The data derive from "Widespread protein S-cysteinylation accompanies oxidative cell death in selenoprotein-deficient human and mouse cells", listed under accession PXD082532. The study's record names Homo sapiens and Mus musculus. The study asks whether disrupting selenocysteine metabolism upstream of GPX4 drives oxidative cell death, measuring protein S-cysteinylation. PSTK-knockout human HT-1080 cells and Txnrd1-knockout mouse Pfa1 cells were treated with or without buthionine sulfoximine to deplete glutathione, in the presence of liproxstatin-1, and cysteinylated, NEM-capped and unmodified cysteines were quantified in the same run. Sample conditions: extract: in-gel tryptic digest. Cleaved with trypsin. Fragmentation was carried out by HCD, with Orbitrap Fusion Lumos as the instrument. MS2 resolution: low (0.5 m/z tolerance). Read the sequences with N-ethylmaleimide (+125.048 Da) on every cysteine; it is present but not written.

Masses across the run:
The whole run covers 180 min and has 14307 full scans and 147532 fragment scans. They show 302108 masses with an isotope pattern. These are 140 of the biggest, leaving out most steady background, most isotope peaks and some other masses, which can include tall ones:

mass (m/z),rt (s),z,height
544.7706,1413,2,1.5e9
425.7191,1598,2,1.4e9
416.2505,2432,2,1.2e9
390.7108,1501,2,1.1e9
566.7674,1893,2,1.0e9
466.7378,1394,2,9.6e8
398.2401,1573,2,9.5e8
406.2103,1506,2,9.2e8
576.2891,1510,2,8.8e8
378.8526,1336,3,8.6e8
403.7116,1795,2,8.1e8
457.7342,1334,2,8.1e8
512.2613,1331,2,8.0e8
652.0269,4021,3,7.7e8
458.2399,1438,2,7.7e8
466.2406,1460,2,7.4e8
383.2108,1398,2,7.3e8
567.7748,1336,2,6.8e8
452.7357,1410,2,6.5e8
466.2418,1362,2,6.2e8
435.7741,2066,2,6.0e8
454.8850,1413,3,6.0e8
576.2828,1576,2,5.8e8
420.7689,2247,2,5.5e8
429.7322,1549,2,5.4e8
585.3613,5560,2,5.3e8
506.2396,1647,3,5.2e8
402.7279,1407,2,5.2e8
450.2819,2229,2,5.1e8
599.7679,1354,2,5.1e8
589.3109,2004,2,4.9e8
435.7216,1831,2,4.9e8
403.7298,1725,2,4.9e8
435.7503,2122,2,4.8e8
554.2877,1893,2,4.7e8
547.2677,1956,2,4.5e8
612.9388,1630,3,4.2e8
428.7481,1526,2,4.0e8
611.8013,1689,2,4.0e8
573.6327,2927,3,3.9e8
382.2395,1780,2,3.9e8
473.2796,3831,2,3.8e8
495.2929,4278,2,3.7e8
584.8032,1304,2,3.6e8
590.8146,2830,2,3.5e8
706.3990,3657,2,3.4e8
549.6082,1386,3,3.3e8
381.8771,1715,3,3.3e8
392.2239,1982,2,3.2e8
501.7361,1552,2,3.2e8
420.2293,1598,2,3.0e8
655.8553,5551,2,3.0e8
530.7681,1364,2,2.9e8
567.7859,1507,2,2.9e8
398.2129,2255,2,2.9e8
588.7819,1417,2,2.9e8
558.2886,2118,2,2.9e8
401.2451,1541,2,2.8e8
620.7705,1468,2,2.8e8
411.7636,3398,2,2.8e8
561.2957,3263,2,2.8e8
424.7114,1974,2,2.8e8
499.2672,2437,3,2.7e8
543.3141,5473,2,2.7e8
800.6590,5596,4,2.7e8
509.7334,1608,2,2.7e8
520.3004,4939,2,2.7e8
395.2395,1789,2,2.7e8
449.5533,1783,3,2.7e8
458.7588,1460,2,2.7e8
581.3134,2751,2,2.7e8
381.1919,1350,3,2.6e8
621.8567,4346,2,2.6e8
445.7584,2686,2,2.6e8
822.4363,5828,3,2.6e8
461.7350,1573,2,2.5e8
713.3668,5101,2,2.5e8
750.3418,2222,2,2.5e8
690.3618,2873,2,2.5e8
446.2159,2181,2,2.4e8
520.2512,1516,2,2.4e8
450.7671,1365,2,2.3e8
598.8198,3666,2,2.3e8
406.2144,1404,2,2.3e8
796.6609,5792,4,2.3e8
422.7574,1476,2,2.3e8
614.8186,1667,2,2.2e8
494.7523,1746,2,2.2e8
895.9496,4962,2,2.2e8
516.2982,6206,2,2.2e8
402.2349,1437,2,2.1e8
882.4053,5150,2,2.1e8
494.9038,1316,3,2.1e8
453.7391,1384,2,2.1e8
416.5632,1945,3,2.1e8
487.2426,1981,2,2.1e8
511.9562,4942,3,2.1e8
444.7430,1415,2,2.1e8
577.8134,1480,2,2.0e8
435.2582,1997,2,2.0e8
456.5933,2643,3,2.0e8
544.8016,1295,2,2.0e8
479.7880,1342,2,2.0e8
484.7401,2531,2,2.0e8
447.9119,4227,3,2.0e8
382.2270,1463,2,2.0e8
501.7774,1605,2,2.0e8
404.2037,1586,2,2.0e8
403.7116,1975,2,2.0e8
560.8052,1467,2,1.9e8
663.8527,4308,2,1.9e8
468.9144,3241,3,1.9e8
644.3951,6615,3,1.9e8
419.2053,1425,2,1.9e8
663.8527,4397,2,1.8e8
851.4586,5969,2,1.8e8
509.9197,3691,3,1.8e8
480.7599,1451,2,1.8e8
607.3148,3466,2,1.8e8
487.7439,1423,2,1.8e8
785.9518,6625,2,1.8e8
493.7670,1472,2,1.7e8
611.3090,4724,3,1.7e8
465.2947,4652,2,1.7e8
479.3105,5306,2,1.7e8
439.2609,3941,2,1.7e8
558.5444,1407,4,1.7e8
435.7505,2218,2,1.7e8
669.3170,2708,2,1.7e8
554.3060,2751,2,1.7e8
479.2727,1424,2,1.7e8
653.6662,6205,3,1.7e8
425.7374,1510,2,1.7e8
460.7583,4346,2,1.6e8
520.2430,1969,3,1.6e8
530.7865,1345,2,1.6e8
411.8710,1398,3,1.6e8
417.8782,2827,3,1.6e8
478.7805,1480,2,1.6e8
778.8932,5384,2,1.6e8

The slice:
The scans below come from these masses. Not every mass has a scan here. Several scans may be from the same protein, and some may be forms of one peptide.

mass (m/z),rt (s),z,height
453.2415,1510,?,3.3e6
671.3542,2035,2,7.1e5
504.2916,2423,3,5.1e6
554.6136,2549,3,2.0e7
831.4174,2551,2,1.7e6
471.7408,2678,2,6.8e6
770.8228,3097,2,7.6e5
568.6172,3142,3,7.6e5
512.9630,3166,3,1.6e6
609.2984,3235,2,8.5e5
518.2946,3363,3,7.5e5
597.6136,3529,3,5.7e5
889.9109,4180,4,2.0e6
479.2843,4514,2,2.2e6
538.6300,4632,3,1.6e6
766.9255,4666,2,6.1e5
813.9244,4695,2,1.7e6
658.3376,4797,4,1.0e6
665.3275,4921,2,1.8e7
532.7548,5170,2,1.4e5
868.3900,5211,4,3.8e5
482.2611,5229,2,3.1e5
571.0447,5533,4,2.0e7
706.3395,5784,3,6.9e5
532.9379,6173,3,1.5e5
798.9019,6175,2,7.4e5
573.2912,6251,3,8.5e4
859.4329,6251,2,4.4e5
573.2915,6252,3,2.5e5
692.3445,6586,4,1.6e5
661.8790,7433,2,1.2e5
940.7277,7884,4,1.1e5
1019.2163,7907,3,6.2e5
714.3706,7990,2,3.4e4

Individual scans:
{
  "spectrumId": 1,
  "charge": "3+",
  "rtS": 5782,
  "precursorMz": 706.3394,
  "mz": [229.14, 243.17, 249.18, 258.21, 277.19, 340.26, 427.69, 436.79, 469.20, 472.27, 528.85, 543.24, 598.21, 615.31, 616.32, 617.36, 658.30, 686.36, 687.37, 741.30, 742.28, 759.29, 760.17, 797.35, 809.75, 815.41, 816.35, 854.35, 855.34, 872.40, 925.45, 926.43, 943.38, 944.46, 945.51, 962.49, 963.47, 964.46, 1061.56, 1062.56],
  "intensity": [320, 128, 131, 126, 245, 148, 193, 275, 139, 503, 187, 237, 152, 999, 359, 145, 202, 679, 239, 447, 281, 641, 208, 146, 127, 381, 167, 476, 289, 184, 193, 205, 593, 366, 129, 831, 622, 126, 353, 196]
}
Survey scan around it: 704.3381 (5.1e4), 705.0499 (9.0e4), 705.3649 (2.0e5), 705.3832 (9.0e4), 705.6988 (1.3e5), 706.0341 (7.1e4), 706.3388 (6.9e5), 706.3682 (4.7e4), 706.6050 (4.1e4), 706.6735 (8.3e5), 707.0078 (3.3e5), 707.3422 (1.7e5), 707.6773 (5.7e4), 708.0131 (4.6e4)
Best candidate: (+42.01)-AEDNADTLALVFEAPNQEK
Posterior probability: 0.85
Runners-up: something unlisted (prob. 0.15)
Protein: Proliferating cell nuclear antigen (PCNA, P12004, Homo sapiens)
Fragment matches: 615.31 y(5), 686.36 y(6), 815.41 y(7), 962.49 y(8), 1061.56 y(9), 243.17 b(2), 543.24 b(5), 658.30 b(6), 759.29 b(7), 872.40 b(8), 436.79 b(8)(2+), 943.38 b(9), 528.85 b(10)(2+), 258.21 y(2)-H2O, 598.21 y(5)-NH3, 797.35 y(7)-H2O, 741.30 b(7)-H2O, 854.35 b(8)-H2O, 925.45 b(9)-H2O, 926.43 b(9)-NH3, 472.27 b(9)(2+) or b(4), 616.32 y(5) isotope, 687.37 y(6) isotope, 760.17 b(7) isotope, 816.35 y(7) isotope, 944.46 b(9) isotope, 963.47 y(8) isotope, 1062.56 y(9) isotope

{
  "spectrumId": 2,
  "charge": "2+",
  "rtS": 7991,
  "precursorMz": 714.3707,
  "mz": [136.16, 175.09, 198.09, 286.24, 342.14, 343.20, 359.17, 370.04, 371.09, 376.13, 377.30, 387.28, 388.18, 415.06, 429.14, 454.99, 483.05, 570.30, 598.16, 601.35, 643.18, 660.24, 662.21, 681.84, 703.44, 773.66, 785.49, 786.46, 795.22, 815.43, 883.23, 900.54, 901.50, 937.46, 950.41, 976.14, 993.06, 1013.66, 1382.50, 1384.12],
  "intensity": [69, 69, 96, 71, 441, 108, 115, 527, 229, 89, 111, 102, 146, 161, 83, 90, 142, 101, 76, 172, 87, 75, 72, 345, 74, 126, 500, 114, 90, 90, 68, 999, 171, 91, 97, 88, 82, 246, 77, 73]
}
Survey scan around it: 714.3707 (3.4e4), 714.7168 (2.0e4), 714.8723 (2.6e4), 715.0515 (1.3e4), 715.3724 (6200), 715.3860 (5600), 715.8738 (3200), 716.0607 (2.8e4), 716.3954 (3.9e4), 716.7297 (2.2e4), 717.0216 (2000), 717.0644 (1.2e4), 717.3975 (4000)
Best candidate: CWLDALELALR
Posterior probability: 0.99
Protein: Oxysterol-binding protein-related protein 5 (OSBPL5, Q9H0X9, Homo sapiens)
Fragment matches: 175.09 y(1), 359.17 y(3), 601.35 y(5), 785.49 y(7), 900.54 y(8), 1013.66 y(9), 415.06 b(2), 643.18 b(4), 342.14 y(3)-NH3, 387.28 a(2), 786.46 y(7) isotope, 901.50 y(8) isotope

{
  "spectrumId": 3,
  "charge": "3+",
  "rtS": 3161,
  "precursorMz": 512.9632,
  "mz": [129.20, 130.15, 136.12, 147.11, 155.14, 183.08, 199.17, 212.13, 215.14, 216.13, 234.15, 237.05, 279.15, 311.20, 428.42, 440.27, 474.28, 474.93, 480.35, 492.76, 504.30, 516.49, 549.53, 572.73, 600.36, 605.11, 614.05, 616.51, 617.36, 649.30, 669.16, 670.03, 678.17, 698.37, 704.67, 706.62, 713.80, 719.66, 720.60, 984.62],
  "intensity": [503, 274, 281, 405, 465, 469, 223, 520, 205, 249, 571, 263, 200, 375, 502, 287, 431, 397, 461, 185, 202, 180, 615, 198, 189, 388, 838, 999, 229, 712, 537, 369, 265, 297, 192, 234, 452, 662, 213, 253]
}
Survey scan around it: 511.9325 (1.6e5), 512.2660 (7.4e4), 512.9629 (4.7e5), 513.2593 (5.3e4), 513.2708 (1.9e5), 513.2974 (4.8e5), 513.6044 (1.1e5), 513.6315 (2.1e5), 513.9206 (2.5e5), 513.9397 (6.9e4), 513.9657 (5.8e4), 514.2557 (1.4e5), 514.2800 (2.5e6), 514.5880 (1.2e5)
Best candidate: (+26.02)-VGQEIEVRPGIVSK
Posterior probability: 0.90
Protein: Eukaryotic translation initiation factor 2 subunit 3 (EIF2S3, P41091, Homo sapiens) (or a close relative)
Fragment matches: 147.11 y(1), 234.15 y(2), 600.36 y(6), 428.42 y(8)(2+), 984.62 y(9), 492.76 y(9)(2+), 549.53 y(10)(2+), 614.05 y(11)(2+), 678.17 y(12)(2+), 706.62 y(13)(2+), 183.08 b(2), 311.20 b(3), 440.27 b(4), 129.20 y(1)-H2O, 216.13 y(2)-H2O, 155.14 a(2)

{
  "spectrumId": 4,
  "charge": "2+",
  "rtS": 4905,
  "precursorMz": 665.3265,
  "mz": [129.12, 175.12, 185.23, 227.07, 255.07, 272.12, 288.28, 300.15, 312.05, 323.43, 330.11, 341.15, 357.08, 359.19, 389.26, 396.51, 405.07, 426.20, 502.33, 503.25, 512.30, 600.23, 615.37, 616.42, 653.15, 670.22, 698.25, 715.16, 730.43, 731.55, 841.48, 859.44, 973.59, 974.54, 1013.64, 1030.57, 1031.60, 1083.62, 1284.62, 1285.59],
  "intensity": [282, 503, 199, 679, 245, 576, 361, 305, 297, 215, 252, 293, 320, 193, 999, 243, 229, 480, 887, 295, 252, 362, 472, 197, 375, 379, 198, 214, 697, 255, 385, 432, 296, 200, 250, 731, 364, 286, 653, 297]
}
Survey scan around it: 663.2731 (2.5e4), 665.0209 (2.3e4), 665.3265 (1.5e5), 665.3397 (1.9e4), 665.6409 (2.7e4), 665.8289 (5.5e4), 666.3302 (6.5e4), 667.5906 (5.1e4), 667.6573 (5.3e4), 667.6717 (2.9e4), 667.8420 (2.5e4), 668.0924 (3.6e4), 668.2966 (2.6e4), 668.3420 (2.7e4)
Best candidate: CAGNEDIITLR
Posterior probability: 0.99
Protein: Proliferating cell nuclear antigen (PCNA, P12004, Homo sapiens)
Fragment matches: 175.12 y(1), 288.28 y(2), 389.26 y(3), 502.33 y(4), 615.37 y(5), 730.43 y(6), 859.44 y(7), 973.59 y(8), 1030.57 y(9), 300.15 b(2), 357.08 b(3), 600.23 b(5), 715.16 b(6), 1083.62 y(10)-H2O, 698.25 b(6)-NH3, 272.12 a(2), 503.25 y(4) isotope, 616.42 y(5) isotope, 731.55 y(6) isotope, 974.54 y(8) isotope, 1031.60 y(9) isotope

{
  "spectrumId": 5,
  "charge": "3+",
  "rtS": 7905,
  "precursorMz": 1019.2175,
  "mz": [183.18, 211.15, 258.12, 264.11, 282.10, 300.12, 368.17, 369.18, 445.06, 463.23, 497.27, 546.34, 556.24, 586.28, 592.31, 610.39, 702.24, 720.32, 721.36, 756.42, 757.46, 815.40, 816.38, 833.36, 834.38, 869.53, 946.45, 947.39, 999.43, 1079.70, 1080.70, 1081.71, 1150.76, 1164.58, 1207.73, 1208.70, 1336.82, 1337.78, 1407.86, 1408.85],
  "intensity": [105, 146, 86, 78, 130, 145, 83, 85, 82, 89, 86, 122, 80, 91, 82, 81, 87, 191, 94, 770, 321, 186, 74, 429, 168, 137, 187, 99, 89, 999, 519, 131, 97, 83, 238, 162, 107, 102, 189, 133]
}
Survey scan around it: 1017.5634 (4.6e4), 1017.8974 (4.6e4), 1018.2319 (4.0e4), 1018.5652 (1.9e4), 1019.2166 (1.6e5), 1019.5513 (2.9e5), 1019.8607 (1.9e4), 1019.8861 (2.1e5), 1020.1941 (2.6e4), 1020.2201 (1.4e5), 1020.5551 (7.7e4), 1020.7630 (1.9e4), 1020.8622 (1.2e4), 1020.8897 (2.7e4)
Best candidate: (+42.01)-EQYEQILAFVQGTVAEGAPIIPISAQLK
Posterior probability: 0.80
Runners-up: something unlisted (prob. 0.20)
Protein: Eukaryotic translation initiation factor 2 subunit 3 (EIF2S3, P41091, Homo sapiens) (or a close relative), if the peptide is right
Fragment matches: 546.34 y(5), 756.42 y(7), 869.53 y(8), 1079.70 y(10), 1150.76 y(11), 1207.73 y(12), 1336.82 y(13), 1407.86 y(14), 300.12 b(2), 463.23 b(3), 592.31 b(4), 720.32 b(5), 833.36 b(6), 946.45 b(7), 1164.58 b(9), 282.10 b(2)-H2O, 702.24 b(5)-H2O, 815.40 b(6)-H2O, 999.43 b(8)-H2O, 721.36 b(5) isotope, 757.46 y(7) isotope, 834.38 b(6) isotope, 947.39 b(7) isotope, 1080.70 y(10) isotope, 1208.70 y(12) isotope, 1337.78 y(13) isotope, 1408.85 y(14) isotope

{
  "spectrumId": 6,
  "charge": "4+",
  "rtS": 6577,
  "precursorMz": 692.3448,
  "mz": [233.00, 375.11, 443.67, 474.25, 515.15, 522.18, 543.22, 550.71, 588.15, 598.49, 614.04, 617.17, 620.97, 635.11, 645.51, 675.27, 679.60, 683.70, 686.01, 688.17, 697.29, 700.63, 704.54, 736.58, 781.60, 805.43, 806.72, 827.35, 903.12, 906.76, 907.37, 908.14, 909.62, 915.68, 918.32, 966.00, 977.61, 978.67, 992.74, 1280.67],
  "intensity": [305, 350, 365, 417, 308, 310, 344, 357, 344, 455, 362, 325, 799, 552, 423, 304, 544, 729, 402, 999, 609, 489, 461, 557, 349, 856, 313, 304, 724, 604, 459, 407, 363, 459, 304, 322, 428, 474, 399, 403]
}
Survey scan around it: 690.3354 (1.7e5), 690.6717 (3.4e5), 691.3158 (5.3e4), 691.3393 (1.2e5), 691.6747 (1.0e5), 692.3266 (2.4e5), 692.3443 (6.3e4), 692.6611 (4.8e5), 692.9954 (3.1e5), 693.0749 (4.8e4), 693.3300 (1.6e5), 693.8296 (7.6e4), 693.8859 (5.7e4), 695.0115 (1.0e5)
Best candidate: (-17.03)-QFHFTGWPDHGVPYHATGLLSFIR
Posterior probability: 0.90
Protein: Receptor-type tyrosine-protein phosphatase kappa (PTPRK, Q15262, Homo sapiens)
Fragment matches: 522.18 y(4), 805.43 y(7), 906.76 y(8), 977.61 y(9), 543.22 b(4), 697.29 b(12)(2+), 827.35 b(14)(2+) or b(22)(3+)

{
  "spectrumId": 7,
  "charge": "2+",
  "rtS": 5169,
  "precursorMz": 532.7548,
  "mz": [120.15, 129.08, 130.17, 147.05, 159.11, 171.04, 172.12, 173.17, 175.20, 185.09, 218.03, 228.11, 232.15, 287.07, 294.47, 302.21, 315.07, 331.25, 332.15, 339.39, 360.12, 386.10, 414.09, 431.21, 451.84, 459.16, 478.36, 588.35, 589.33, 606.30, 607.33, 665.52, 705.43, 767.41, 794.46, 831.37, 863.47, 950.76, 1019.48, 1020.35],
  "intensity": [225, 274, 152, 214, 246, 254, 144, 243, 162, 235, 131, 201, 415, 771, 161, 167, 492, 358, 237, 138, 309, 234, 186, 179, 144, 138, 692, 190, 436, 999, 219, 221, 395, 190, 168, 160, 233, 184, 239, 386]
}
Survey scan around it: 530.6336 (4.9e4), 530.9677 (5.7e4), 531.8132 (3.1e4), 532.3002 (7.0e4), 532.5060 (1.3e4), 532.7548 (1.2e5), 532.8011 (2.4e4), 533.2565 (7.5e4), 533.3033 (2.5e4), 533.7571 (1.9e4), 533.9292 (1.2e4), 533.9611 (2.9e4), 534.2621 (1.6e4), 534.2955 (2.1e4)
Best candidate: CMVQFVGR
Posterior probability: 0.99
Protein: Mitochondrial carrier homolog 1 (MTCH1, Q9NZJ7, Homo sapiens)
Fragment matches: 175.20 y(1), 232.15 y(2), 331.25 y(3), 478.36 y(4), 606.30 y(5), 705.43 y(6), 360.12 b(2), 459.16 b(3), 588.35 y(5)-H2O, 589.33 y(5)-NH3, 431.21 a(3), 120.15 F immonium, 607.33 y(5) isotope

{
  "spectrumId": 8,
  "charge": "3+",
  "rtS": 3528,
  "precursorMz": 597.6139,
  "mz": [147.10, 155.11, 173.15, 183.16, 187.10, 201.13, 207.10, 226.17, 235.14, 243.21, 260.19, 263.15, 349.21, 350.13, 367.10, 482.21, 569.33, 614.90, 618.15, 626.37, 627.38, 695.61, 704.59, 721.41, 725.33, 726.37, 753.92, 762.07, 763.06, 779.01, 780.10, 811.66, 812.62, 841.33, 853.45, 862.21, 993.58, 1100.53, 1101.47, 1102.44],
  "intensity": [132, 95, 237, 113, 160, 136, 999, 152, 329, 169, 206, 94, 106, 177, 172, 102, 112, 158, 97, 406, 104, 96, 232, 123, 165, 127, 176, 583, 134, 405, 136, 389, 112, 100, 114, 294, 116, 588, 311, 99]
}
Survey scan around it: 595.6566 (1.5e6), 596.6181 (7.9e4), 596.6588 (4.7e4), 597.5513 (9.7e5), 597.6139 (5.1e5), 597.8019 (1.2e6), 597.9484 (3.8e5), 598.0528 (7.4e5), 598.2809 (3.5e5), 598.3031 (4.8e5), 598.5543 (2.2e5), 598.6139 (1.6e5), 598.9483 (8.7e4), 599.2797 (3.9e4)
Best candidate: SFDVNKPGCEVDDLK
Posterior probability: 0.90
Protein: Eukaryotic translation initiation factor 2 subunit 3 (EIF2S3, P41091, Homo sapiens) (or a close relative)
Fragment matches: 147.10 y(1), 260.19 y(2), 1100.53 y(9), 614.90 y(10)(2+), 721.41 y(12)(2+), 779.01 y(13)(2+), 235.14 b(2), 350.13 b(3), 243.21 y(2)-NH3, 207.10 a(2), 1101.47 y(9) isotope

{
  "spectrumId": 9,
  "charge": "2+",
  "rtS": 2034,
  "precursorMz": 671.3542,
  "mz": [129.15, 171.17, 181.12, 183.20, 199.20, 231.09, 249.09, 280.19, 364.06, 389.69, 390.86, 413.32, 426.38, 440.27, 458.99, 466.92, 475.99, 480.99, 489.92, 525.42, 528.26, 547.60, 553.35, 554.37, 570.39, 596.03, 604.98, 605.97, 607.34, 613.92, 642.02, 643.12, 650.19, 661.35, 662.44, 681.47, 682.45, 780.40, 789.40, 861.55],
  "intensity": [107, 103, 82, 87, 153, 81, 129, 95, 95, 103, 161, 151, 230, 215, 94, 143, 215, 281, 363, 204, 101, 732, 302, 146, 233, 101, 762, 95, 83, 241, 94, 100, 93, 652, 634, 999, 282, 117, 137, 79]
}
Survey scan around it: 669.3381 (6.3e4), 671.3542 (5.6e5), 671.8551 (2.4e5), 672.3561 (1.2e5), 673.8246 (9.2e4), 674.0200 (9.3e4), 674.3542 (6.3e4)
Best candidate: (+26.02)-RGVTIKPTVDDD
Posterior probability: 0.65
Runners-up: something unlisted (prob. 0.35)
Protein: Eukaryotic translation initiation factor 2 subunit 3 (EIF2S3, P41091, Homo sapiens) (or a close relative), if the peptide is right
Fragment matches: 249.09 y(2), 364.06 y(3), 661.35 y(6), 789.40 y(7), 183.20 b(1), 440.27 b(4), 553.35 b(5), 681.47 b(6), 489.92 b(9)(2+), 547.60 b(10)(2+), 604.98 b(11)(2+), 231.09 y(2)-H2O, 861.55 b(8)-H2O, 525.42 a(5), 554.37 b(5) isotope, 682.45 b(6) isotope

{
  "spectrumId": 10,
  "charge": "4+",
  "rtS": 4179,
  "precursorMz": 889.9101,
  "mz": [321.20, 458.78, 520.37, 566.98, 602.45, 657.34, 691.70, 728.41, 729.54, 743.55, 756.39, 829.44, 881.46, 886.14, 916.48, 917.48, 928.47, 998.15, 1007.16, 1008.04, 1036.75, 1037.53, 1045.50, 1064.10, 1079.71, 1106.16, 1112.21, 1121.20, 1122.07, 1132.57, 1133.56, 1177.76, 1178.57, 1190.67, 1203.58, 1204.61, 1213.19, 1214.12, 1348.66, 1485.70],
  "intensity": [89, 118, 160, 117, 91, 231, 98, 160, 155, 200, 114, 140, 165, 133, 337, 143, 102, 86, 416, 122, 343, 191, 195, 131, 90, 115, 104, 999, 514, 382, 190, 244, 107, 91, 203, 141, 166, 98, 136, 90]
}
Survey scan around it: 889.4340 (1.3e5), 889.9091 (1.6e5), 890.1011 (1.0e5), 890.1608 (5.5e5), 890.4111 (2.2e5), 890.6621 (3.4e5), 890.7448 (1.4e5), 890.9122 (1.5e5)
Best candidate: KLAEEEDLFDSAHPEEGDLDLASESTAHAQSSK
Posterior probability: 0.99
Protein: Scaffold attachment factor B1 (SAFB, Q15424, Homo sapiens) (or a close relative)
Fragment matches: 321.20 y(3), 520.37 y(5), 657.34 y(6), 728.41 y(7), 829.44 y(8), 916.48 y(9), 458.78 y(9)(2+), 1045.50 y(10), 1132.57 y(11), 1203.58 y(12), 602.45 y(12)(2+), 1036.75 y(20)(2+), 691.70 y(20)(3+), 1106.16 y(31)(3+), 928.47 b(8), 1190.67 b(10), 1348.66 b(12), 1485.70 b(13), 743.55 b(13)(2+), 1007.16 b(18)(2+), 1121.20 b(20)(2+), 1177.76 b(21)(2+), 1213.19 b(22)(2+), 881.46 b(24)(3+), 1079.71 b(30)(3+), 998.15 b(18)-H2O(2+), 1112.21 b(20)-H2O(2+), 566.98 y(11)(2+) or y(17)-H2O(3+), 917.48 y(9) isotope, 1133.56 y(11) isotope, 1204.61 y(12) isotope

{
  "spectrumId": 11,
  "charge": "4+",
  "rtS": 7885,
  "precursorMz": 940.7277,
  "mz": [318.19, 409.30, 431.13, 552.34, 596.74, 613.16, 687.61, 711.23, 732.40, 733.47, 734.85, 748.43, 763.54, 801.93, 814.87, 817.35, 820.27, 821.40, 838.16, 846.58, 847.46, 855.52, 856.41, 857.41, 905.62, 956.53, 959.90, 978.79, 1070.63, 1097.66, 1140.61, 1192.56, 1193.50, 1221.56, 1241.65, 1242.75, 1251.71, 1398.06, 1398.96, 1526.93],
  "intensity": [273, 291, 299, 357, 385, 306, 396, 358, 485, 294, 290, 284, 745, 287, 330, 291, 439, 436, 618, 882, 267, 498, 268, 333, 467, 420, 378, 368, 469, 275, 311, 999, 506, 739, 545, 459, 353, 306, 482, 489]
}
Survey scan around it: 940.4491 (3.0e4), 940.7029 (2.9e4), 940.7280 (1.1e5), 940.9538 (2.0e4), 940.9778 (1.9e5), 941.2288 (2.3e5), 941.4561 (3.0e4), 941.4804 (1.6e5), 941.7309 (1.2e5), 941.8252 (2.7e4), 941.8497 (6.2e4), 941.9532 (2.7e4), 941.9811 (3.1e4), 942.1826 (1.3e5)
Best candidate: M(+15.99)DGGSGGLGSGDNAPTTEALFVALGAGVTALSHPLLYVK
Posterior probability: 0.90
Protein: Mitochondrial carrier homolog 1 (MTCH1, Q9NZJ7, Homo sapiens)
Fragment matches: 409.30 y(3), 318.19 y(5)(2+), 732.40 y(6), 956.53 y(8), 1140.61 y(10), 1241.65 y(11), 1398.06 y(13), 734.85 y(14)(2+), 763.54 y(15)(2+), 855.52 y(17)(2+), 978.79 y(19)(2+), 1070.63 y(21)(2+), 748.43 b(9), 1192.56 b(14), 846.58 b(19)(2+), 817.35 b(10)-H2O, 733.47 y(6) isotope, 1193.50 b(14) isotope, 1242.75 y(11) isotope

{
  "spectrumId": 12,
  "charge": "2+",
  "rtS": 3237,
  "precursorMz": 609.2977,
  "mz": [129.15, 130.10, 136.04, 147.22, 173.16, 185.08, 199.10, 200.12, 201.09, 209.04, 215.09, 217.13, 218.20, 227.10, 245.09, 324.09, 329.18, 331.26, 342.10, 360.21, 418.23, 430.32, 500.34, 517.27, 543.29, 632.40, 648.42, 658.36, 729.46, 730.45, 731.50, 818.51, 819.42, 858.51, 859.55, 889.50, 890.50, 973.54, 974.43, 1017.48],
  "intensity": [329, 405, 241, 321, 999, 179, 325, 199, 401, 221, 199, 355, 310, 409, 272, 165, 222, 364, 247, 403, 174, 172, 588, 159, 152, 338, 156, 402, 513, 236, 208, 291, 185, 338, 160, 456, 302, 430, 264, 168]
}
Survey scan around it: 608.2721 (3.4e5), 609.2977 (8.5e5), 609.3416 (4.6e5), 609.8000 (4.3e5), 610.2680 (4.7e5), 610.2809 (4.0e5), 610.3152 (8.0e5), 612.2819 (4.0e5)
Best candidate: (+42.01)-DSDEADLVLAK
Posterior probability: 0.85
Runners-up: something unlisted (prob. 0.15)
Protein: Chromobox protein homolog 3 (CBX3, Q13185, Homo sapiens)
Fragment matches: 147.22 y(1), 218.20 y(2), 331.26 y(3), 430.32 y(4), 543.29 y(5), 658.36 y(6), 729.46 y(7), 858.51 y(8), 973.54 y(9), 245.09 b(2), 360.21 b(3), 129.15 y(1)-H2O, 201.09 y(2)-NH3, 227.10 b(2)-H2O, 342.10 b(3)-H2O, 130.10 a(1), 217.13 a(2), 730.45 y(7) isotope, 859.55 y(8) isotope, 974.43 y(9) isotope

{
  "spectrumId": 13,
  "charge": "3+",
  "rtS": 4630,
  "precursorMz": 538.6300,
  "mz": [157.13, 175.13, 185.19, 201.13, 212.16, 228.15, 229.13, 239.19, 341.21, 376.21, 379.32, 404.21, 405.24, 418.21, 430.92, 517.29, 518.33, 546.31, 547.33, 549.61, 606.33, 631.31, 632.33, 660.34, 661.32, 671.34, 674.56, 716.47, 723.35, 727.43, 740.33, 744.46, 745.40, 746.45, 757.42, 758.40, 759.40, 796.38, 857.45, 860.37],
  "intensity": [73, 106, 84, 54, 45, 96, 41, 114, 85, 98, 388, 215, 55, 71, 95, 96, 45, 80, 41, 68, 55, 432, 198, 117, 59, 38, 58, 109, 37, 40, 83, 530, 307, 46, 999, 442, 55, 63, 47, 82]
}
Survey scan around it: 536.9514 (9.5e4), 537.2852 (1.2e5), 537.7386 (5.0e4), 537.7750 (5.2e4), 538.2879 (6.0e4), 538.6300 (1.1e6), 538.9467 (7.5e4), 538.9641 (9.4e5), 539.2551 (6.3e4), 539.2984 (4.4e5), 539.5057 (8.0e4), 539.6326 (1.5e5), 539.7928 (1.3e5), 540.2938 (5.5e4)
Best candidate: QAEESVLIDILEVR
Posterior probability: 0.60
Runners-up: something unlisted (prob. 0.40)
Protein: VPS10 domain-containing receptor SorCS2 (SORCS2, Q96PQ0, Homo sapiens), if the peptide is right
Fragment matches: 175.13 y(1), 744.46 y(6), 857.45 y(7), 757.42 b(7), 379.32 b(7)(2+), 606.33 b(11)(2+), 157.13 y(1)-H2O, 727.43 y(6)-NH3, 740.33 b(7)-NH3, 517.29 a(5), 745.40 y(6) isotope, 758.40 b(7) isotope

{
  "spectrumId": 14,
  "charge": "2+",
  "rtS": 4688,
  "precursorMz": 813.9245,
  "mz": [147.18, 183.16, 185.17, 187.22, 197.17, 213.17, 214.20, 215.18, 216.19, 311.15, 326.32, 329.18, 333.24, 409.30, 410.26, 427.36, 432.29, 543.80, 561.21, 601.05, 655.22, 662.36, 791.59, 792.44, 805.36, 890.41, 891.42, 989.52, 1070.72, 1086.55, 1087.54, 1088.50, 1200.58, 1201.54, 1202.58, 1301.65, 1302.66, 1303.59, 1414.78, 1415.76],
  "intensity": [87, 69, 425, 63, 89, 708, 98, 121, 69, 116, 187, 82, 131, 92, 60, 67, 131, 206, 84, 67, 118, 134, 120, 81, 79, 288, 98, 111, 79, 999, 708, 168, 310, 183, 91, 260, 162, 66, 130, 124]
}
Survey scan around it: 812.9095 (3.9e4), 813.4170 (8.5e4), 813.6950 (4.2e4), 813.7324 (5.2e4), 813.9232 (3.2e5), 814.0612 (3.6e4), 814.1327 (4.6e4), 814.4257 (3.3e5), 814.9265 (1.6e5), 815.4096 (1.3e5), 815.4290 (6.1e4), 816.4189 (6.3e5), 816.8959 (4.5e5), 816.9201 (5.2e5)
Best candidate: IVLTNPVCTEVGEK
Posterior probability: 0.99
Protein: Eukaryotic translation initiation factor 2 subunit 3 (EIF2S3, P41091, Homo sapiens) (or a close relative)
Fragment matches: 147.18 y(1), 333.24 y(3), 432.29 y(4), 561.21 y(5), 662.36 y(6), 890.41 y(7), 989.52 y(8), 1086.55 y(9), 543.80 y(9)(2+), 1200.58 y(10), 601.05 y(10)(2+), 1301.65 y(11), 1414.78 y(12), 213.17 b(2), 326.32 b(3), 427.36 b(4), 409.30 b(4)-H2O, 185.17 a(2), 891.42 y(7) isotope, 1087.54 y(9) isotope, 1201.54 y(10) isotope, 1302.66 y(11) isotope, 1415.76 y(12) isotope

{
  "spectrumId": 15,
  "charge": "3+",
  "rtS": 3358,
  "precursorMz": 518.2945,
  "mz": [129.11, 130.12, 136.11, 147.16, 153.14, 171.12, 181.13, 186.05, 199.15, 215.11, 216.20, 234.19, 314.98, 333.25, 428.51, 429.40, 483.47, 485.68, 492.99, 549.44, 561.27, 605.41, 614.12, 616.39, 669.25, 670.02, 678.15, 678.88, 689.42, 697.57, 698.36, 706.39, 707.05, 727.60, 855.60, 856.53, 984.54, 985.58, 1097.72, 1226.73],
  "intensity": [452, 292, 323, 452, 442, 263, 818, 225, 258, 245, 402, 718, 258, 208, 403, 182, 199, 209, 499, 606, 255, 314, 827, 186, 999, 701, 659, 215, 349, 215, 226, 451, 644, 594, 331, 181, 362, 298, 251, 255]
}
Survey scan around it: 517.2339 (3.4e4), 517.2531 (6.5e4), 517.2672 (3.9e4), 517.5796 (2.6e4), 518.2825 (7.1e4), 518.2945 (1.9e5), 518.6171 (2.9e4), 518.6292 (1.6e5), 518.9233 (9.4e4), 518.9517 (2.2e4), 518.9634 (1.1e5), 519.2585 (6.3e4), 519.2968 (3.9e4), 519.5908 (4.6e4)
Compared with scan 3, this peptide measures about 15.99 Da heavier. Recurring here: that scan's y(2), y(8)(2+), y(9), y(9)(2+), y(10)(2+), y(11)(2+), y(12)(2+) and y(13)(2+). Moved by the same mass: that scan's b(2) to 199.15.
Best candidate: (+42.01)-VGQEIEVRPGIVSK
Posterior probability: 0.75
Runners-up: something unlisted (prob. 0.25)
Protein: Eukaryotic translation initiation factor 2 subunit 3 (EIF2S3, P41091, Homo sapiens) (or a close relative), if the peptide is right
Fragment matches: 147.16 y(1), 234.19 y(2), 333.25 y(3), 855.60 y(8), 428.51 y(8)(2+), 984.54 y(9), 492.99 y(9)(2+), 1097.72 y(10), 549.44 y(10)(2+), 1226.73 y(11), 614.12 y(11)(2+), 678.15 y(12)(2+), 706.39 y(13)(2+), 199.15 b(2), 698.36 b(6), 129.11 y(1)-H2O, 216.20 y(2)-H2O, 697.57 y(13)-H2O(2+), 181.13 b(2)-H2O, 171.12 a(2), 856.53 y(8) isotope

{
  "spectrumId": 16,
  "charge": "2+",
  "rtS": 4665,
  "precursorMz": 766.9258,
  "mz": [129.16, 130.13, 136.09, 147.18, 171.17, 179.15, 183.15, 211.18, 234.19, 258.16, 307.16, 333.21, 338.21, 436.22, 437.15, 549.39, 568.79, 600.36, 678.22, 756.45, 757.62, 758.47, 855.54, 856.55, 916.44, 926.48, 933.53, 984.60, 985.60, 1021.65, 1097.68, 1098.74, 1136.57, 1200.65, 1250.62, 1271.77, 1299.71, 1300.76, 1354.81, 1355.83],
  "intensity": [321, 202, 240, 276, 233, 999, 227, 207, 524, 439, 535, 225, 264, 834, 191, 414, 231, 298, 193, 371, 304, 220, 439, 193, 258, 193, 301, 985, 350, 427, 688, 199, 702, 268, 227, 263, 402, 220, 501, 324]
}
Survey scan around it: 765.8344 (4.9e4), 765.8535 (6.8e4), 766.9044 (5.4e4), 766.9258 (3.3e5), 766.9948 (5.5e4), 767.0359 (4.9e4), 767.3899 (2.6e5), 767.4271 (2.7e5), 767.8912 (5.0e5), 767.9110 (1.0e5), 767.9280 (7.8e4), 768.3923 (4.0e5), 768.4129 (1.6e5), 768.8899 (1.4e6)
Best candidate: no reliable match

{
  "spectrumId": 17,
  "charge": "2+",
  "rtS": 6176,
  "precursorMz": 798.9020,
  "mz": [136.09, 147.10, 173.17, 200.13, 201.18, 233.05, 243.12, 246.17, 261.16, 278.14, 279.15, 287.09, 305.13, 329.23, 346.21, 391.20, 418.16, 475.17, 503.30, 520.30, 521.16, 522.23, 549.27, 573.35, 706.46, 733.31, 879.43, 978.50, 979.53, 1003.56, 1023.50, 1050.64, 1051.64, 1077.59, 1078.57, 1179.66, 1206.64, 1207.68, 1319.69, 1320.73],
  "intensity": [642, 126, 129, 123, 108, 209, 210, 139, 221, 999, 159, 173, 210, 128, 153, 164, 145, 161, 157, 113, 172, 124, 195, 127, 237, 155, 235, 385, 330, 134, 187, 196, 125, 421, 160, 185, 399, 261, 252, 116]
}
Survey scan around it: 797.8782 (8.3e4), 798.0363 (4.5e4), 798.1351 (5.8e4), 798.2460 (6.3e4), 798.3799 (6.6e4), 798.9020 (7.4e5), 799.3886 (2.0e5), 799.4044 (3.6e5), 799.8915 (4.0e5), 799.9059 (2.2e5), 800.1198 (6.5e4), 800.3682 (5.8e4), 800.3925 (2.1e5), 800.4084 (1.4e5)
Best candidate: YNIEVVCEYIVK
Posterior probability: 0.99
Protein: Eukaryotic translation initiation factor 2 subunit 3 (EIF2S3, P41091, Homo sapiens) (or a close relative)
Fragment matches: 147.10 y(1), 246.17 y(2), 879.43 y(6), 978.50 y(7), 1077.59 y(8), 1206.64 y(9), 1319.69 y(10), 278.14 b(2), 391.20 b(3), 520.30 b(4), 261.16 b(2)-NH3, 503.30 b(4)-NH3, 1078.57 y(8) isotope, 1207.68 y(9) isotope, 1320.73 y(10) isotope

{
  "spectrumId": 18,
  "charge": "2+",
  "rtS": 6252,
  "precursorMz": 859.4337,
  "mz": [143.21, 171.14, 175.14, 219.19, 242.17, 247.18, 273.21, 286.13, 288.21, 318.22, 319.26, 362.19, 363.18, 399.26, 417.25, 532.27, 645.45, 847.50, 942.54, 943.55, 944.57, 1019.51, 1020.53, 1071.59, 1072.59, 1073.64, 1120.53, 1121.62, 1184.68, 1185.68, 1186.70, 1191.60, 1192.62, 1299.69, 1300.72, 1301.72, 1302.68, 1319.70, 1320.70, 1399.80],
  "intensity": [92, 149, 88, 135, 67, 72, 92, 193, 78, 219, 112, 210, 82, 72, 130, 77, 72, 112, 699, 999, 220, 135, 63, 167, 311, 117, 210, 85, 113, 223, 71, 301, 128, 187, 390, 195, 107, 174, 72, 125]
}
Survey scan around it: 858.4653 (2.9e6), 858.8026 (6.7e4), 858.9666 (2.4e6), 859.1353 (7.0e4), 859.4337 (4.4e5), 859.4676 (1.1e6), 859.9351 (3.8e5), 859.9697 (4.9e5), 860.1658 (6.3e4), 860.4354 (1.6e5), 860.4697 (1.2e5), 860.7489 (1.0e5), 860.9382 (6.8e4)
Best candidate: ADVIQATGDAICIFR
Posterior probability: 0.98
Protein: FACT complex subunit SSRP1 (SSRP1, Q08945, Homo sapiens)
Fragment matches: 175.14 y(1), 847.50 y(6), 1019.51 y(8), 1120.53 y(9), 1191.60 y(10), 1319.70 y(11), 286.13 b(3), 399.26 b(4), 942.54 b(10), 417.25 y(3)-H2O, 645.45 y(4)-H2O, 1020.53 y(8) isotope, 1121.62 y(9) isotope, 1192.62 y(10) isotope, 1320.70 y(11) isotope

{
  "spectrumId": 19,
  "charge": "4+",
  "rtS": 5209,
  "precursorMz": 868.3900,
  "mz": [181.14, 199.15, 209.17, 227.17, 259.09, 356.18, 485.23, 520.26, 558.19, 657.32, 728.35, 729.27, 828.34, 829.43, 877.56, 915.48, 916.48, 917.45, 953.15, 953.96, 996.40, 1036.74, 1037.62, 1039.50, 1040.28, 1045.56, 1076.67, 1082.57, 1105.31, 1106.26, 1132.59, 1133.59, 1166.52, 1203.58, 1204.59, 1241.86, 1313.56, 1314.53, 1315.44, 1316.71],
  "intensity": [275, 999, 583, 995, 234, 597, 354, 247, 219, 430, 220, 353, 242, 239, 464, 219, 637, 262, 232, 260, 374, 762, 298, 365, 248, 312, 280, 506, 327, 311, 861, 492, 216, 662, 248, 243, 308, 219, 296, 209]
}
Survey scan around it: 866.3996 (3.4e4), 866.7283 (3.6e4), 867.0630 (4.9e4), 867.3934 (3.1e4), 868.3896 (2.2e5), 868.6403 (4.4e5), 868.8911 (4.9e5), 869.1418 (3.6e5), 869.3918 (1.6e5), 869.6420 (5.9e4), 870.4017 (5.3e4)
Against scan 10, the neutral mass is about 86.08 Da lighter. The peaks in common include scan 10's y(6), y(7), y(8), y(9), y(10), y(11), y(12) and y(20)(2+).
Best candidate: (+42.01)-LAEEEDLFDSAHPEEGDLDLASESTAHAQSSK
Posterior probability: 0.85
Runners-up: something unlisted (prob. 0.15)
Protein: Scaffold attachment factor B1 (SAFB, Q15424, Homo sapiens) (or a close relative)
Fragment matches: 520.26 y(5), 657.32 y(6), 728.35 y(7), 829.43 y(8), 916.48 y(9), 1045.56 y(10), 1132.59 y(11), 1203.58 y(12), 1316.71 y(13), 1036.74 y(20)(2+), 1105.31 y(21)(2+), 1241.86 y(24)(2+), 828.34 y(24)(3+), 1315.44 y(25)(2+), 953.15 y(27)(3+), 996.40 y(28)(3+), 1039.50 y(29)(3+), 1082.57 y(30)(3+), 227.17 b(2), 356.18 b(3), 485.23 b(4), 729.27 b(6), 209.17 b(2)-H2O, 199.15 a(2), 917.45 y(9) isotope, 1133.59 y(11) isotope, 1204.59 y(12) isotope

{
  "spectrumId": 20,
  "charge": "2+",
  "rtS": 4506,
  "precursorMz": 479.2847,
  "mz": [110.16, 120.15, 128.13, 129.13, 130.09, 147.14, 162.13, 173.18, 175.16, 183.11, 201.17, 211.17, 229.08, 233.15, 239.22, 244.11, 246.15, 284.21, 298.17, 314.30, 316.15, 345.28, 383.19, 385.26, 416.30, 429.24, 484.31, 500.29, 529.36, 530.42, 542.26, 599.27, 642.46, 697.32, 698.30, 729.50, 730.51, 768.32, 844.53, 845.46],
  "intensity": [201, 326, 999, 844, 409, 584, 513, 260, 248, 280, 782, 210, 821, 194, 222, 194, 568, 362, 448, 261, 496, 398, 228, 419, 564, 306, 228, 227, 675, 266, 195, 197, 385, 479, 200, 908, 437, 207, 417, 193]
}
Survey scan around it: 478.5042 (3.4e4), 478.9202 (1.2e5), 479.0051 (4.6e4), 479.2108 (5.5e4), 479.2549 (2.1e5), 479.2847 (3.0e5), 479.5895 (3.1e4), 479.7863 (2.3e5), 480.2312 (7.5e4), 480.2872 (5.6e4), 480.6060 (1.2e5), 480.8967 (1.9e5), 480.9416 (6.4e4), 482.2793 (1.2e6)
Best candidate: (+42.01)-ADSLLAVVK
Posterior probability: 0.85
Runners-up: something unlisted (prob. 0.15)
Protein: Scaffold attachment factor B1 (SAFB, Q15424, Homo sapiens) (or a close relative)
Fragment matches: 147.14 y(1), 246.15 y(2), 345.28 y(3), 416.30 y(4), 529.36 y(5), 642.46 y(6), 729.50 y(7), 844.53 y(8), 229.08 b(2), 316.15 b(3), 429.24 b(4), 542.26 b(5), 211.17 b(2)-H2O, 298.17 b(3)-H2O, 201.17 a(2), 530.42 y(5) isotope, 730.51 y(7) isotope, 845.46 y(8) isotope

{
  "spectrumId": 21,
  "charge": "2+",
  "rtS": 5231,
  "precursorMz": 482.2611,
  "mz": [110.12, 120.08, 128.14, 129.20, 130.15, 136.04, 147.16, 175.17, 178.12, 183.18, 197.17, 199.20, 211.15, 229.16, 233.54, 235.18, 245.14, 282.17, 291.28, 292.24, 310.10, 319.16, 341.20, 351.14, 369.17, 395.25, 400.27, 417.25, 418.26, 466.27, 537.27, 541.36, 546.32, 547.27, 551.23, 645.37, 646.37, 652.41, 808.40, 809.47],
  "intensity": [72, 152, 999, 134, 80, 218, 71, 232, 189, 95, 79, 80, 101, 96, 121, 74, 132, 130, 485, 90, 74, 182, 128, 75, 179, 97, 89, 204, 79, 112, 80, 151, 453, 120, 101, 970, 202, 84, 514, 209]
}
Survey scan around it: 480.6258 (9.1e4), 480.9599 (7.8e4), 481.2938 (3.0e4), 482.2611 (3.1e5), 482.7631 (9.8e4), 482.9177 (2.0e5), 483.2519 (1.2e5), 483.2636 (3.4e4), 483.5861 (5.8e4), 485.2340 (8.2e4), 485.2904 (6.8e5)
Best candidate: (+42.01)-YIVQVDGK
Posterior probability: 0.85
Runners-up: something unlisted (prob. 0.15)
Protein: Mitochondrial carrier homolog 1 (MTCH1, Q9NZJ7, Homo sapiens)
Fragment matches: 147.16 y(1), 546.32 y(5), 645.37 y(6), 178.12 a(1), 291.28 a(2), 319.16 y(3) or b(2), 400.27 b(3)-H2O or y(4)-H2O, 136.04 Y immonium, 547.27 y(5) isotope, 646.37 y(6) isotope

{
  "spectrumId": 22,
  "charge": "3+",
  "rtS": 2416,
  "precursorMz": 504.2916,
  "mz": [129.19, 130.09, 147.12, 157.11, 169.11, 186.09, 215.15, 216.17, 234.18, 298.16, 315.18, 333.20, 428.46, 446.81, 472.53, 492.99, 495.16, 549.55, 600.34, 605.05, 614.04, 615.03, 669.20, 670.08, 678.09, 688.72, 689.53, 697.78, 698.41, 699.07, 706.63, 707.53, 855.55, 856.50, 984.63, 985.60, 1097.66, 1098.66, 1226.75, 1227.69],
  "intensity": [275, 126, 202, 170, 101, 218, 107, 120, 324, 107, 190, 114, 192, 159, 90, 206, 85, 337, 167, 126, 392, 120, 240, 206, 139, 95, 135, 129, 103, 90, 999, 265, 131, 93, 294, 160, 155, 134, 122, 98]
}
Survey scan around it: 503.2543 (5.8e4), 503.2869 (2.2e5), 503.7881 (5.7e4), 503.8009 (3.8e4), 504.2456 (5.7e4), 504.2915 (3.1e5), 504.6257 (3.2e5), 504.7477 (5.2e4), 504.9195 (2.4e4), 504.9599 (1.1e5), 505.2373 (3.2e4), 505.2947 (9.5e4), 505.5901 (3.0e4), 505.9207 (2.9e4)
Relative to scan 3, the neutral mass is about 26.01 Da lighter. The peaks in common include scan 3's y(6), y(8)(2+), y(9), y(9)(2+), y(10)(2+), y(11)(2+), y(12)(2+) and y(13)(2+). Moved by the same mass: that scan's b(2) to 157.11.
Best candidate: VGQEIEVRPGIVSK
Posterior probability: 0.99
Protein: Eukaryotic translation initiation factor 2 subunit 3 (EIF2S3, P41091, Homo sapiens) (or a close relative)
Fragment matches: 147.12 y(1), 234.18 y(2), 333.20 y(3), 600.34 y(6), 855.55 y(8), 428.46 y(8)(2+), 984.63 y(9), 492.99 y(9)(2+), 1097.66 y(10), 549.55 y(10)(2+), 1226.75 y(11), 614.04 y(11)(2+), 678.09 y(12)(2+), 706.63 y(13)(2+), 157.11 b(2), 216.17 y(2)-H2O, 315.18 y(3)-H2O, 605.05 y(11)-H2O(2+), 129.19 a(2) or y(1)-H2O, 856.50 y(8) isotope, 985.60 y(9) isotope, 1098.66 y(10) isotope, 1227.69 y(11) isotope

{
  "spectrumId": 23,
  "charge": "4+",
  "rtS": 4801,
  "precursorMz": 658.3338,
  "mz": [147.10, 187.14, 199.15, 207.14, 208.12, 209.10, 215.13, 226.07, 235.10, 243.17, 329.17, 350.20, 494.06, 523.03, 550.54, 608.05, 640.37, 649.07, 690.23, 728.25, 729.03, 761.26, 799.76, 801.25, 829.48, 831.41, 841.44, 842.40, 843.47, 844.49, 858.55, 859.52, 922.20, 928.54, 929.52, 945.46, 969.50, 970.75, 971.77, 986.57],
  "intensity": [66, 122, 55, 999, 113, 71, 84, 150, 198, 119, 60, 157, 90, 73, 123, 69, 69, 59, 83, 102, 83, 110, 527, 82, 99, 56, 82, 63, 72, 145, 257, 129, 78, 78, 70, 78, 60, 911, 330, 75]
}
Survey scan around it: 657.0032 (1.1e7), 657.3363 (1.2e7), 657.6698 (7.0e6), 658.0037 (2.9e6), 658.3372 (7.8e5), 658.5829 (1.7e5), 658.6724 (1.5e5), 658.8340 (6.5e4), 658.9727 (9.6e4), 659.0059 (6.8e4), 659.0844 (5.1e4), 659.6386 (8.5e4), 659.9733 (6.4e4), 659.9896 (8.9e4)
Compared with scan 8, the neutral mass is about 839.49 Da heavier. The peaks in common include scan 8's b(2), b(3) and y(1).
Best candidate: SFDVNKPGCEVDDLKGGVAGGSILK
Posterior probability: 0.99
Protein: Eukaryotic translation initiation factor 2 subunit 3 (EIF2S3, P41091, Homo sapiens) (or a close relative)
Fragment matches: 147.10 y(1), 187.14 y(3)(2+), 858.55 y(10), 986.57 y(11), 494.06 y(11)(2+), 550.54 y(12)(2+), 608.05 y(13)(2+), 922.20 y(18)(2+), 970.75 y(19)(2+), 690.23 y(20)(3+), 728.25 y(21)(3+), 761.26 y(22)(3+), 799.76 y(23)(3+), 235.10 b(2), 350.20 b(3), 243.17 y(2)-NH3, 841.44 y(10)-NH3, 969.50 y(11)-NH3, 207.14 a(2), 859.52 y(10) isotope

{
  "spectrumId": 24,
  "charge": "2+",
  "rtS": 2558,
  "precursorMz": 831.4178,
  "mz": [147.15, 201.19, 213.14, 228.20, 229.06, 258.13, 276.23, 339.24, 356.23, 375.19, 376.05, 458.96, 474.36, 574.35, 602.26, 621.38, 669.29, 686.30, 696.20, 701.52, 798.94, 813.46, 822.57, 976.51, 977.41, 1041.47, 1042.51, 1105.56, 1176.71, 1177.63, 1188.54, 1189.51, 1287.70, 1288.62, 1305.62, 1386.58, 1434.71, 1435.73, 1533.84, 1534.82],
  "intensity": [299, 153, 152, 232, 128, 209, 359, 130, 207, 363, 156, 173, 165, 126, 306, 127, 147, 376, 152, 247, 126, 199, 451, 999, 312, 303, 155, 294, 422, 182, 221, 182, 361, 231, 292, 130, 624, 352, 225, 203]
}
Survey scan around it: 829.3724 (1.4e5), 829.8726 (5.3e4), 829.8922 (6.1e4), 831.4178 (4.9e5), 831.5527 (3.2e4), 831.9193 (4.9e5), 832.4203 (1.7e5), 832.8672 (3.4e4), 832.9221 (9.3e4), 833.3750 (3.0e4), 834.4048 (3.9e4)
Best candidate: KVEEAEPEEFVVEK
Posterior probability: 0.99
Protein: Chromobox protein homolog 3 (CBX3, Q13185, Homo sapiens)
Fragment matches: 147.15 y(1), 276.23 y(2), 375.19 y(3), 474.36 y(4), 621.38 y(5), 976.51 y(8), 1105.56 y(9), 1176.71 y(10), 1305.62 y(11), 1434.71 y(12), 1533.84 y(13), 228.20 b(2), 686.30 b(6), 1041.47 b(9), 1188.54 b(10), 1287.70 b(11), 1386.58 b(12), 258.13 y(2)-H2O, 339.24 b(3)-H2O, 669.29 b(6)-NH3, 822.57 precursor-H2O(2+), 977.41 y(8) isotope, 1042.51 b(9) isotope, 1177.63 y(10) isotope, 1189.51 b(10) isotope, 1435.73 y(12) isotope, 1534.82 y(13) isotope

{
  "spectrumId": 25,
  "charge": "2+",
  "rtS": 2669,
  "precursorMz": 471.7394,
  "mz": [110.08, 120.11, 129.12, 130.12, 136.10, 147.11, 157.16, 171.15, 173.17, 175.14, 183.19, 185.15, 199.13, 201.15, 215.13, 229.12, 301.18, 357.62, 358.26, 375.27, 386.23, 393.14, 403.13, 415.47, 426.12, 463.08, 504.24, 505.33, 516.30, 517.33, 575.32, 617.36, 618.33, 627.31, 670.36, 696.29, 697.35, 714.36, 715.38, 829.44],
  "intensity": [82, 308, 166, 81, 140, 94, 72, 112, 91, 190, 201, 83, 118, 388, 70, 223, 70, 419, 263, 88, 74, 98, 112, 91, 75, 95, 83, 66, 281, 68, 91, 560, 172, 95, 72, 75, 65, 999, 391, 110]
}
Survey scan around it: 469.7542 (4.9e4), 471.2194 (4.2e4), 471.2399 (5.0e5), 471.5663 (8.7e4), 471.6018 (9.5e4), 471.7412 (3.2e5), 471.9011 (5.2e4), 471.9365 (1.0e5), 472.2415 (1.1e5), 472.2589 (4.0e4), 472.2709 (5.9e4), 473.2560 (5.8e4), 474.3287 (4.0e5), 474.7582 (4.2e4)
Best candidate: IDPTLCR
Posterior probability: 0.99
Protein: Eukaryotic translation initiation factor 2 subunit 3 (EIF2S3, P41091, Homo sapiens) (or a close relative)
Fragment matches: 175.14 y(1), 403.13 y(2), 516.30 y(3), 617.36 y(4), 714.36 y(5), 357.62 y(5)(2+), 829.44 y(6), 415.47 y(6)(2+), 229.12 b(2), 157.16 y(1)-H2O, 386.23 y(2)-NH3, 696.29 y(5)-H2O, 201.15 a(2), 463.08 precursor-H2O(2+), 517.33 y(3) isotope, 618.33 y(4) isotope, 715.38 y(5) isotope

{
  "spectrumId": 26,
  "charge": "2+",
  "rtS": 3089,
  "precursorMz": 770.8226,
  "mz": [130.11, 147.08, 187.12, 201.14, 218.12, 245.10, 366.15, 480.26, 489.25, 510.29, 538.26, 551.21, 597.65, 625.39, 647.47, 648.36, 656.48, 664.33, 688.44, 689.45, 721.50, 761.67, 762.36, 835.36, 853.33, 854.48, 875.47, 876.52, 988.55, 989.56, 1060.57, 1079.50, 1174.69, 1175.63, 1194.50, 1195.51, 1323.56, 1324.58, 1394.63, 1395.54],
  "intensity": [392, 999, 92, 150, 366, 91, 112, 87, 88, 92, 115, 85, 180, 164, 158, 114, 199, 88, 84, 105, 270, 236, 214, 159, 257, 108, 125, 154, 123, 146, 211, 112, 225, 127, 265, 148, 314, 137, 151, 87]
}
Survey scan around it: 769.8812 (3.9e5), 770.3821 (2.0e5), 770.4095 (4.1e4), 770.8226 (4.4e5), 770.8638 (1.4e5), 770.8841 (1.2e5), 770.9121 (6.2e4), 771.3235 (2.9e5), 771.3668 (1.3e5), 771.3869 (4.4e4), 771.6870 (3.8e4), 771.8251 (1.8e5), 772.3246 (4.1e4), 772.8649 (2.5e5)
Best candidate: LTWHSCPEDEAQ
Posterior probability: 0.99
Protein: Chromobox protein homolog 3 (CBX3, Q13185, Homo sapiens)
Fragment matches: 147.08 y(1), 218.12 y(2), 538.26 b(4), 625.39 b(5), 853.33 b(6), 1079.50 b(8), 1194.50 b(9), 1323.56 b(10), 1394.63 b(11), 130.11 y(1)-NH3, 201.14 y(2)-NH3, 835.36 b(6)-H2O, 187.12 a(2), 510.29 a(4), 761.67 precursor-H2O(2+), 854.48 b(6) isotope, 1195.51 b(9) isotope, 1324.58 b(10) isotope, 1395.54 b(11) isotope

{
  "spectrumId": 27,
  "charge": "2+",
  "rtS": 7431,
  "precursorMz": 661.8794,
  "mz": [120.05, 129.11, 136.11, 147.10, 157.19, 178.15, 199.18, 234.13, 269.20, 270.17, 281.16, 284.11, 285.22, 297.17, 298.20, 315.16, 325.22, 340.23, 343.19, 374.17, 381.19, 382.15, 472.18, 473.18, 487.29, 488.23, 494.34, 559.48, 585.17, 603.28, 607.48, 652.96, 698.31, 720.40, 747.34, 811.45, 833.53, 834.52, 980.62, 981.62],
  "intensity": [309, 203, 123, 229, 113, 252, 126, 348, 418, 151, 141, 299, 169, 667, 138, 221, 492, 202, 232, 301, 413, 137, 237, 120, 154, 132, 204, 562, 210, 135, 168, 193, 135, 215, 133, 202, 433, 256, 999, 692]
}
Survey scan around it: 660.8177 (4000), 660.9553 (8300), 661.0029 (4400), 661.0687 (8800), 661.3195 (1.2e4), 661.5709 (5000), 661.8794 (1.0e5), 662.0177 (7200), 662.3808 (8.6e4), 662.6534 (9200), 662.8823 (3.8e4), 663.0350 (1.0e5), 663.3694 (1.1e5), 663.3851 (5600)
Best candidate: (+42.01)-YHFLILLFSK
Posterior probability: 0.85
Runners-up: something unlisted (prob. 0.15)
Protein: FACT complex subunit SSRP1 (SSRP1, Q08945, Homo sapiens)
Fragment matches: 147.10 y(1), 234.13 y(2), 381.19 y(3), 494.34 y(4), 607.48 y(5), 720.40 y(6), 833.53 y(7), 980.62 y(8), 559.48 y(9)(2+), 343.19 b(2), 603.28 b(4), 129.11 y(1)-H2O, 472.18 b(3)-H2O, 585.17 b(4)-H2O, 698.31 b(5)-H2O, 811.45 b(6)-H2O, 178.15 a(1), 315.16 a(2), 652.96 precursor-H2O(2+), 120.05 F immonium, 136.11 Y immonium, 382.15 y(3) isotope, 834.52 y(7) isotope, 981.62 y(8) isotope

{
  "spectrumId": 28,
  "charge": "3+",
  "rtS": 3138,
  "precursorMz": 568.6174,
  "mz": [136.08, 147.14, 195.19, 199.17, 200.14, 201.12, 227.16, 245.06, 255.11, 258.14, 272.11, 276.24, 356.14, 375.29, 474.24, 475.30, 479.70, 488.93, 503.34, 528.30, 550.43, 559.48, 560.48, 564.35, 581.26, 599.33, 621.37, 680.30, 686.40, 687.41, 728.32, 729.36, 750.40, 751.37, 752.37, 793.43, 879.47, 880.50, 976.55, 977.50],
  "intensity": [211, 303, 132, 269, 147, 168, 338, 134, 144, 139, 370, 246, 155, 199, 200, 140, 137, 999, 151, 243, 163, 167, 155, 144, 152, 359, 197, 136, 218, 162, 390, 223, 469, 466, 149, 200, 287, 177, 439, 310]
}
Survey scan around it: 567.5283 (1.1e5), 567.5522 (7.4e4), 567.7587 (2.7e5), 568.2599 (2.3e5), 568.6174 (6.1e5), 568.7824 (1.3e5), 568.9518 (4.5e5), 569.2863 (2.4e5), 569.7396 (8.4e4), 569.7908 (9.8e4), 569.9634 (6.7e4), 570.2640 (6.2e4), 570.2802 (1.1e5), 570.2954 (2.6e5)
Compared with scan 24, this peptide measures about 42.01 Da heavier. Shared peaks include scan 24's y(1), y(2), y(3), y(4), y(5) and y(8). Moved by the same mass: that scan's b(6) to 728.32.
Best candidate: (+42.01)-KVEEAEPEEFVVEK
Posterior probability: 0.90
Protein: Chromobox protein homolog 3 (CBX3, Q13185, Homo sapiens)
Fragment matches: 147.14 y(1), 276.24 y(2), 375.29 y(3), 474.24 y(4), 621.37 y(5), 750.40 y(6), 879.47 y(7), 976.55 y(8), 488.93 y(8)(2+), 136.08 b(2)(2+), 528.30 b(4), 599.33 b(5), 728.32 b(6), 258.14 y(2)-H2O, 581.26 b(5)-H2O, 729.36 b(6) isotope, 880.50 y(7) isotope, 977.50 y(8) isotope

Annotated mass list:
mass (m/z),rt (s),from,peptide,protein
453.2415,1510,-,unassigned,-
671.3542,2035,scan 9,(+26.02)-RGVTIKPTVDDD (uncertain),"EIF2S3 (or a close relative), if the peptide is right"
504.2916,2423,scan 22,VGQEIEVRPGIVSK,EIF2S3 (or a close relative)
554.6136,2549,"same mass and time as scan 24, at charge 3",KVEEAEPEEFVVEK,CBX3
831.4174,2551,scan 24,KVEEAEPEEFVVEK,CBX3
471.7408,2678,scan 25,IDPTLCR,EIF2S3 (or a close relative)
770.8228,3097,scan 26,LTWHSCPEDEAQ,CBX3
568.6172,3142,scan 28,(+42.01)-KVEEAEPEEFVVEK,CBX3
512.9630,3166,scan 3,(+26.02)-VGQEIEVRPGIVSK,EIF2S3 (or a close relative)
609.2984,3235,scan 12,(+42.01)-DSDEADLVLAK,CBX3
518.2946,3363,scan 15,(+42.01)-VGQEIEVRPGIVSK (uncertain),"EIF2S3 (or a close relative), if the peptide is right"
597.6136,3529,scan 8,SFDVNKPGCEVDDLK,EIF2S3 (or a close relative)
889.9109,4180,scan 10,KLAEEEDLFDSAHPEEGDLDLASESTAHAQSSK,SAFB (or a close relative)
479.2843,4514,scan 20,(+42.01)-ADSLLAVVK,SAFB (or a close relative)
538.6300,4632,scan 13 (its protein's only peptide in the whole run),QAEESVLIDILEVR (uncertain),"SORCS2, if the peptide is right (rests on one peptide)"
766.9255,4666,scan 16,unassigned,-
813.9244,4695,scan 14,IVLTNPVCTEVGEK,EIF2S3 (or a close relative)
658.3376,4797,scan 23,SFDVNKPGCEVDDLKGGVAGGSILK,EIF2S3 (or a close relative)
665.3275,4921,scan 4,CAGNEDIITLR,PCNA
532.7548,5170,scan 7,CMVQFVGR,MTCH1
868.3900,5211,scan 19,(+42.01)-LAEEEDLFDSAHPEEGDLDLASESTAHAQSSK,SAFB (or a close relative)
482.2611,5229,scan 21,(+42.01)-YIVQVDGK,MTCH1
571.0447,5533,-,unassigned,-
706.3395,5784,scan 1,(+42.01)-AEDNADTLALVFEAPNQEK,PCNA
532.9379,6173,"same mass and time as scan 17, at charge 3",YNIEVVCEYIVK,EIF2S3 (or a close relative)
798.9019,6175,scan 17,YNIEVVCEYIVK,EIF2S3 (or a close relative)
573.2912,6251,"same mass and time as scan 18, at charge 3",ADVIQATGDAICIFR,SSRP1
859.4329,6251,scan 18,ADVIQATGDAICIFR,SSRP1
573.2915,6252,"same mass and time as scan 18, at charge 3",ADVIQATGDAICIFR,SSRP1
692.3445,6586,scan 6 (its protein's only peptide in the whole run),(-17.03)-QFHFTGWPDHGVPYHATGLLSFIR,PTPRK (rests on one peptide)
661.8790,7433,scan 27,(+42.01)-YHFLILLFSK,SSRP1
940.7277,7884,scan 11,M(+15.99)DGGSGGLGSGDNAPTTEALFVALGAGVTALSHPLLYVK,MTCH1
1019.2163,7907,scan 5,(+42.01)-EQYEQILAFVQGTVAEGAPIIPISAQLK (uncertain),"EIF2S3 (or a close relative), if the peptide is right"
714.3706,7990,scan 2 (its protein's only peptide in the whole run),CWLDALELALR,OSBPL5 (rests on one peptide)

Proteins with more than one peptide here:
- Scans 1 and 4: 2 peptides of Proliferating cell nuclear antigen (PCNA, P12004, Homo sapiens). These scans cover residues 81-110 of its 261 residues.
- Scans 3, 8, 14, 17, 22, 23 and 25: 6 peptides of Eukaryotic translation initiation factor 2 subunit 3 (EIF2S3, P41091, Homo sapiens). These scans cover residues 230-241, 261-285, 290-303, 343-349 and 427-440 of its 472 residues. Each could also come from a close relative. Scans 5, 9 and 15 may belong here too.
- Scans 7, 11 and 21: 3 peptides of Mitochondrial carrier homolog 1 (MTCH1, Q9NZJ7, Homo sapiens). These scans cover residues 65-103, 138-145 and 222-229 of its 389 residues.
- Scans 10, 19 and 20: 3 peptides of Scaffold attachment factor B1 (SAFB, Q15424, Homo sapiens). These scans cover residues 253-294 of its 915 residues. Each could also come from a close relative.
- Scans 12, 24, 26 and 28: 3 peptides of Chromobox protein homolog 3 (CBX3, Q13185, Homo sapiens). These scans cover residues 21-34, 144-154 and 172-183 of its 183 residues.
- Scans 18 and 27: 2 peptides of FACT complex subunit SSRP1 (SSRP1, Q08945, Homo sapiens). These scans cover residues 189-203 and 270-279 of its 709 residues.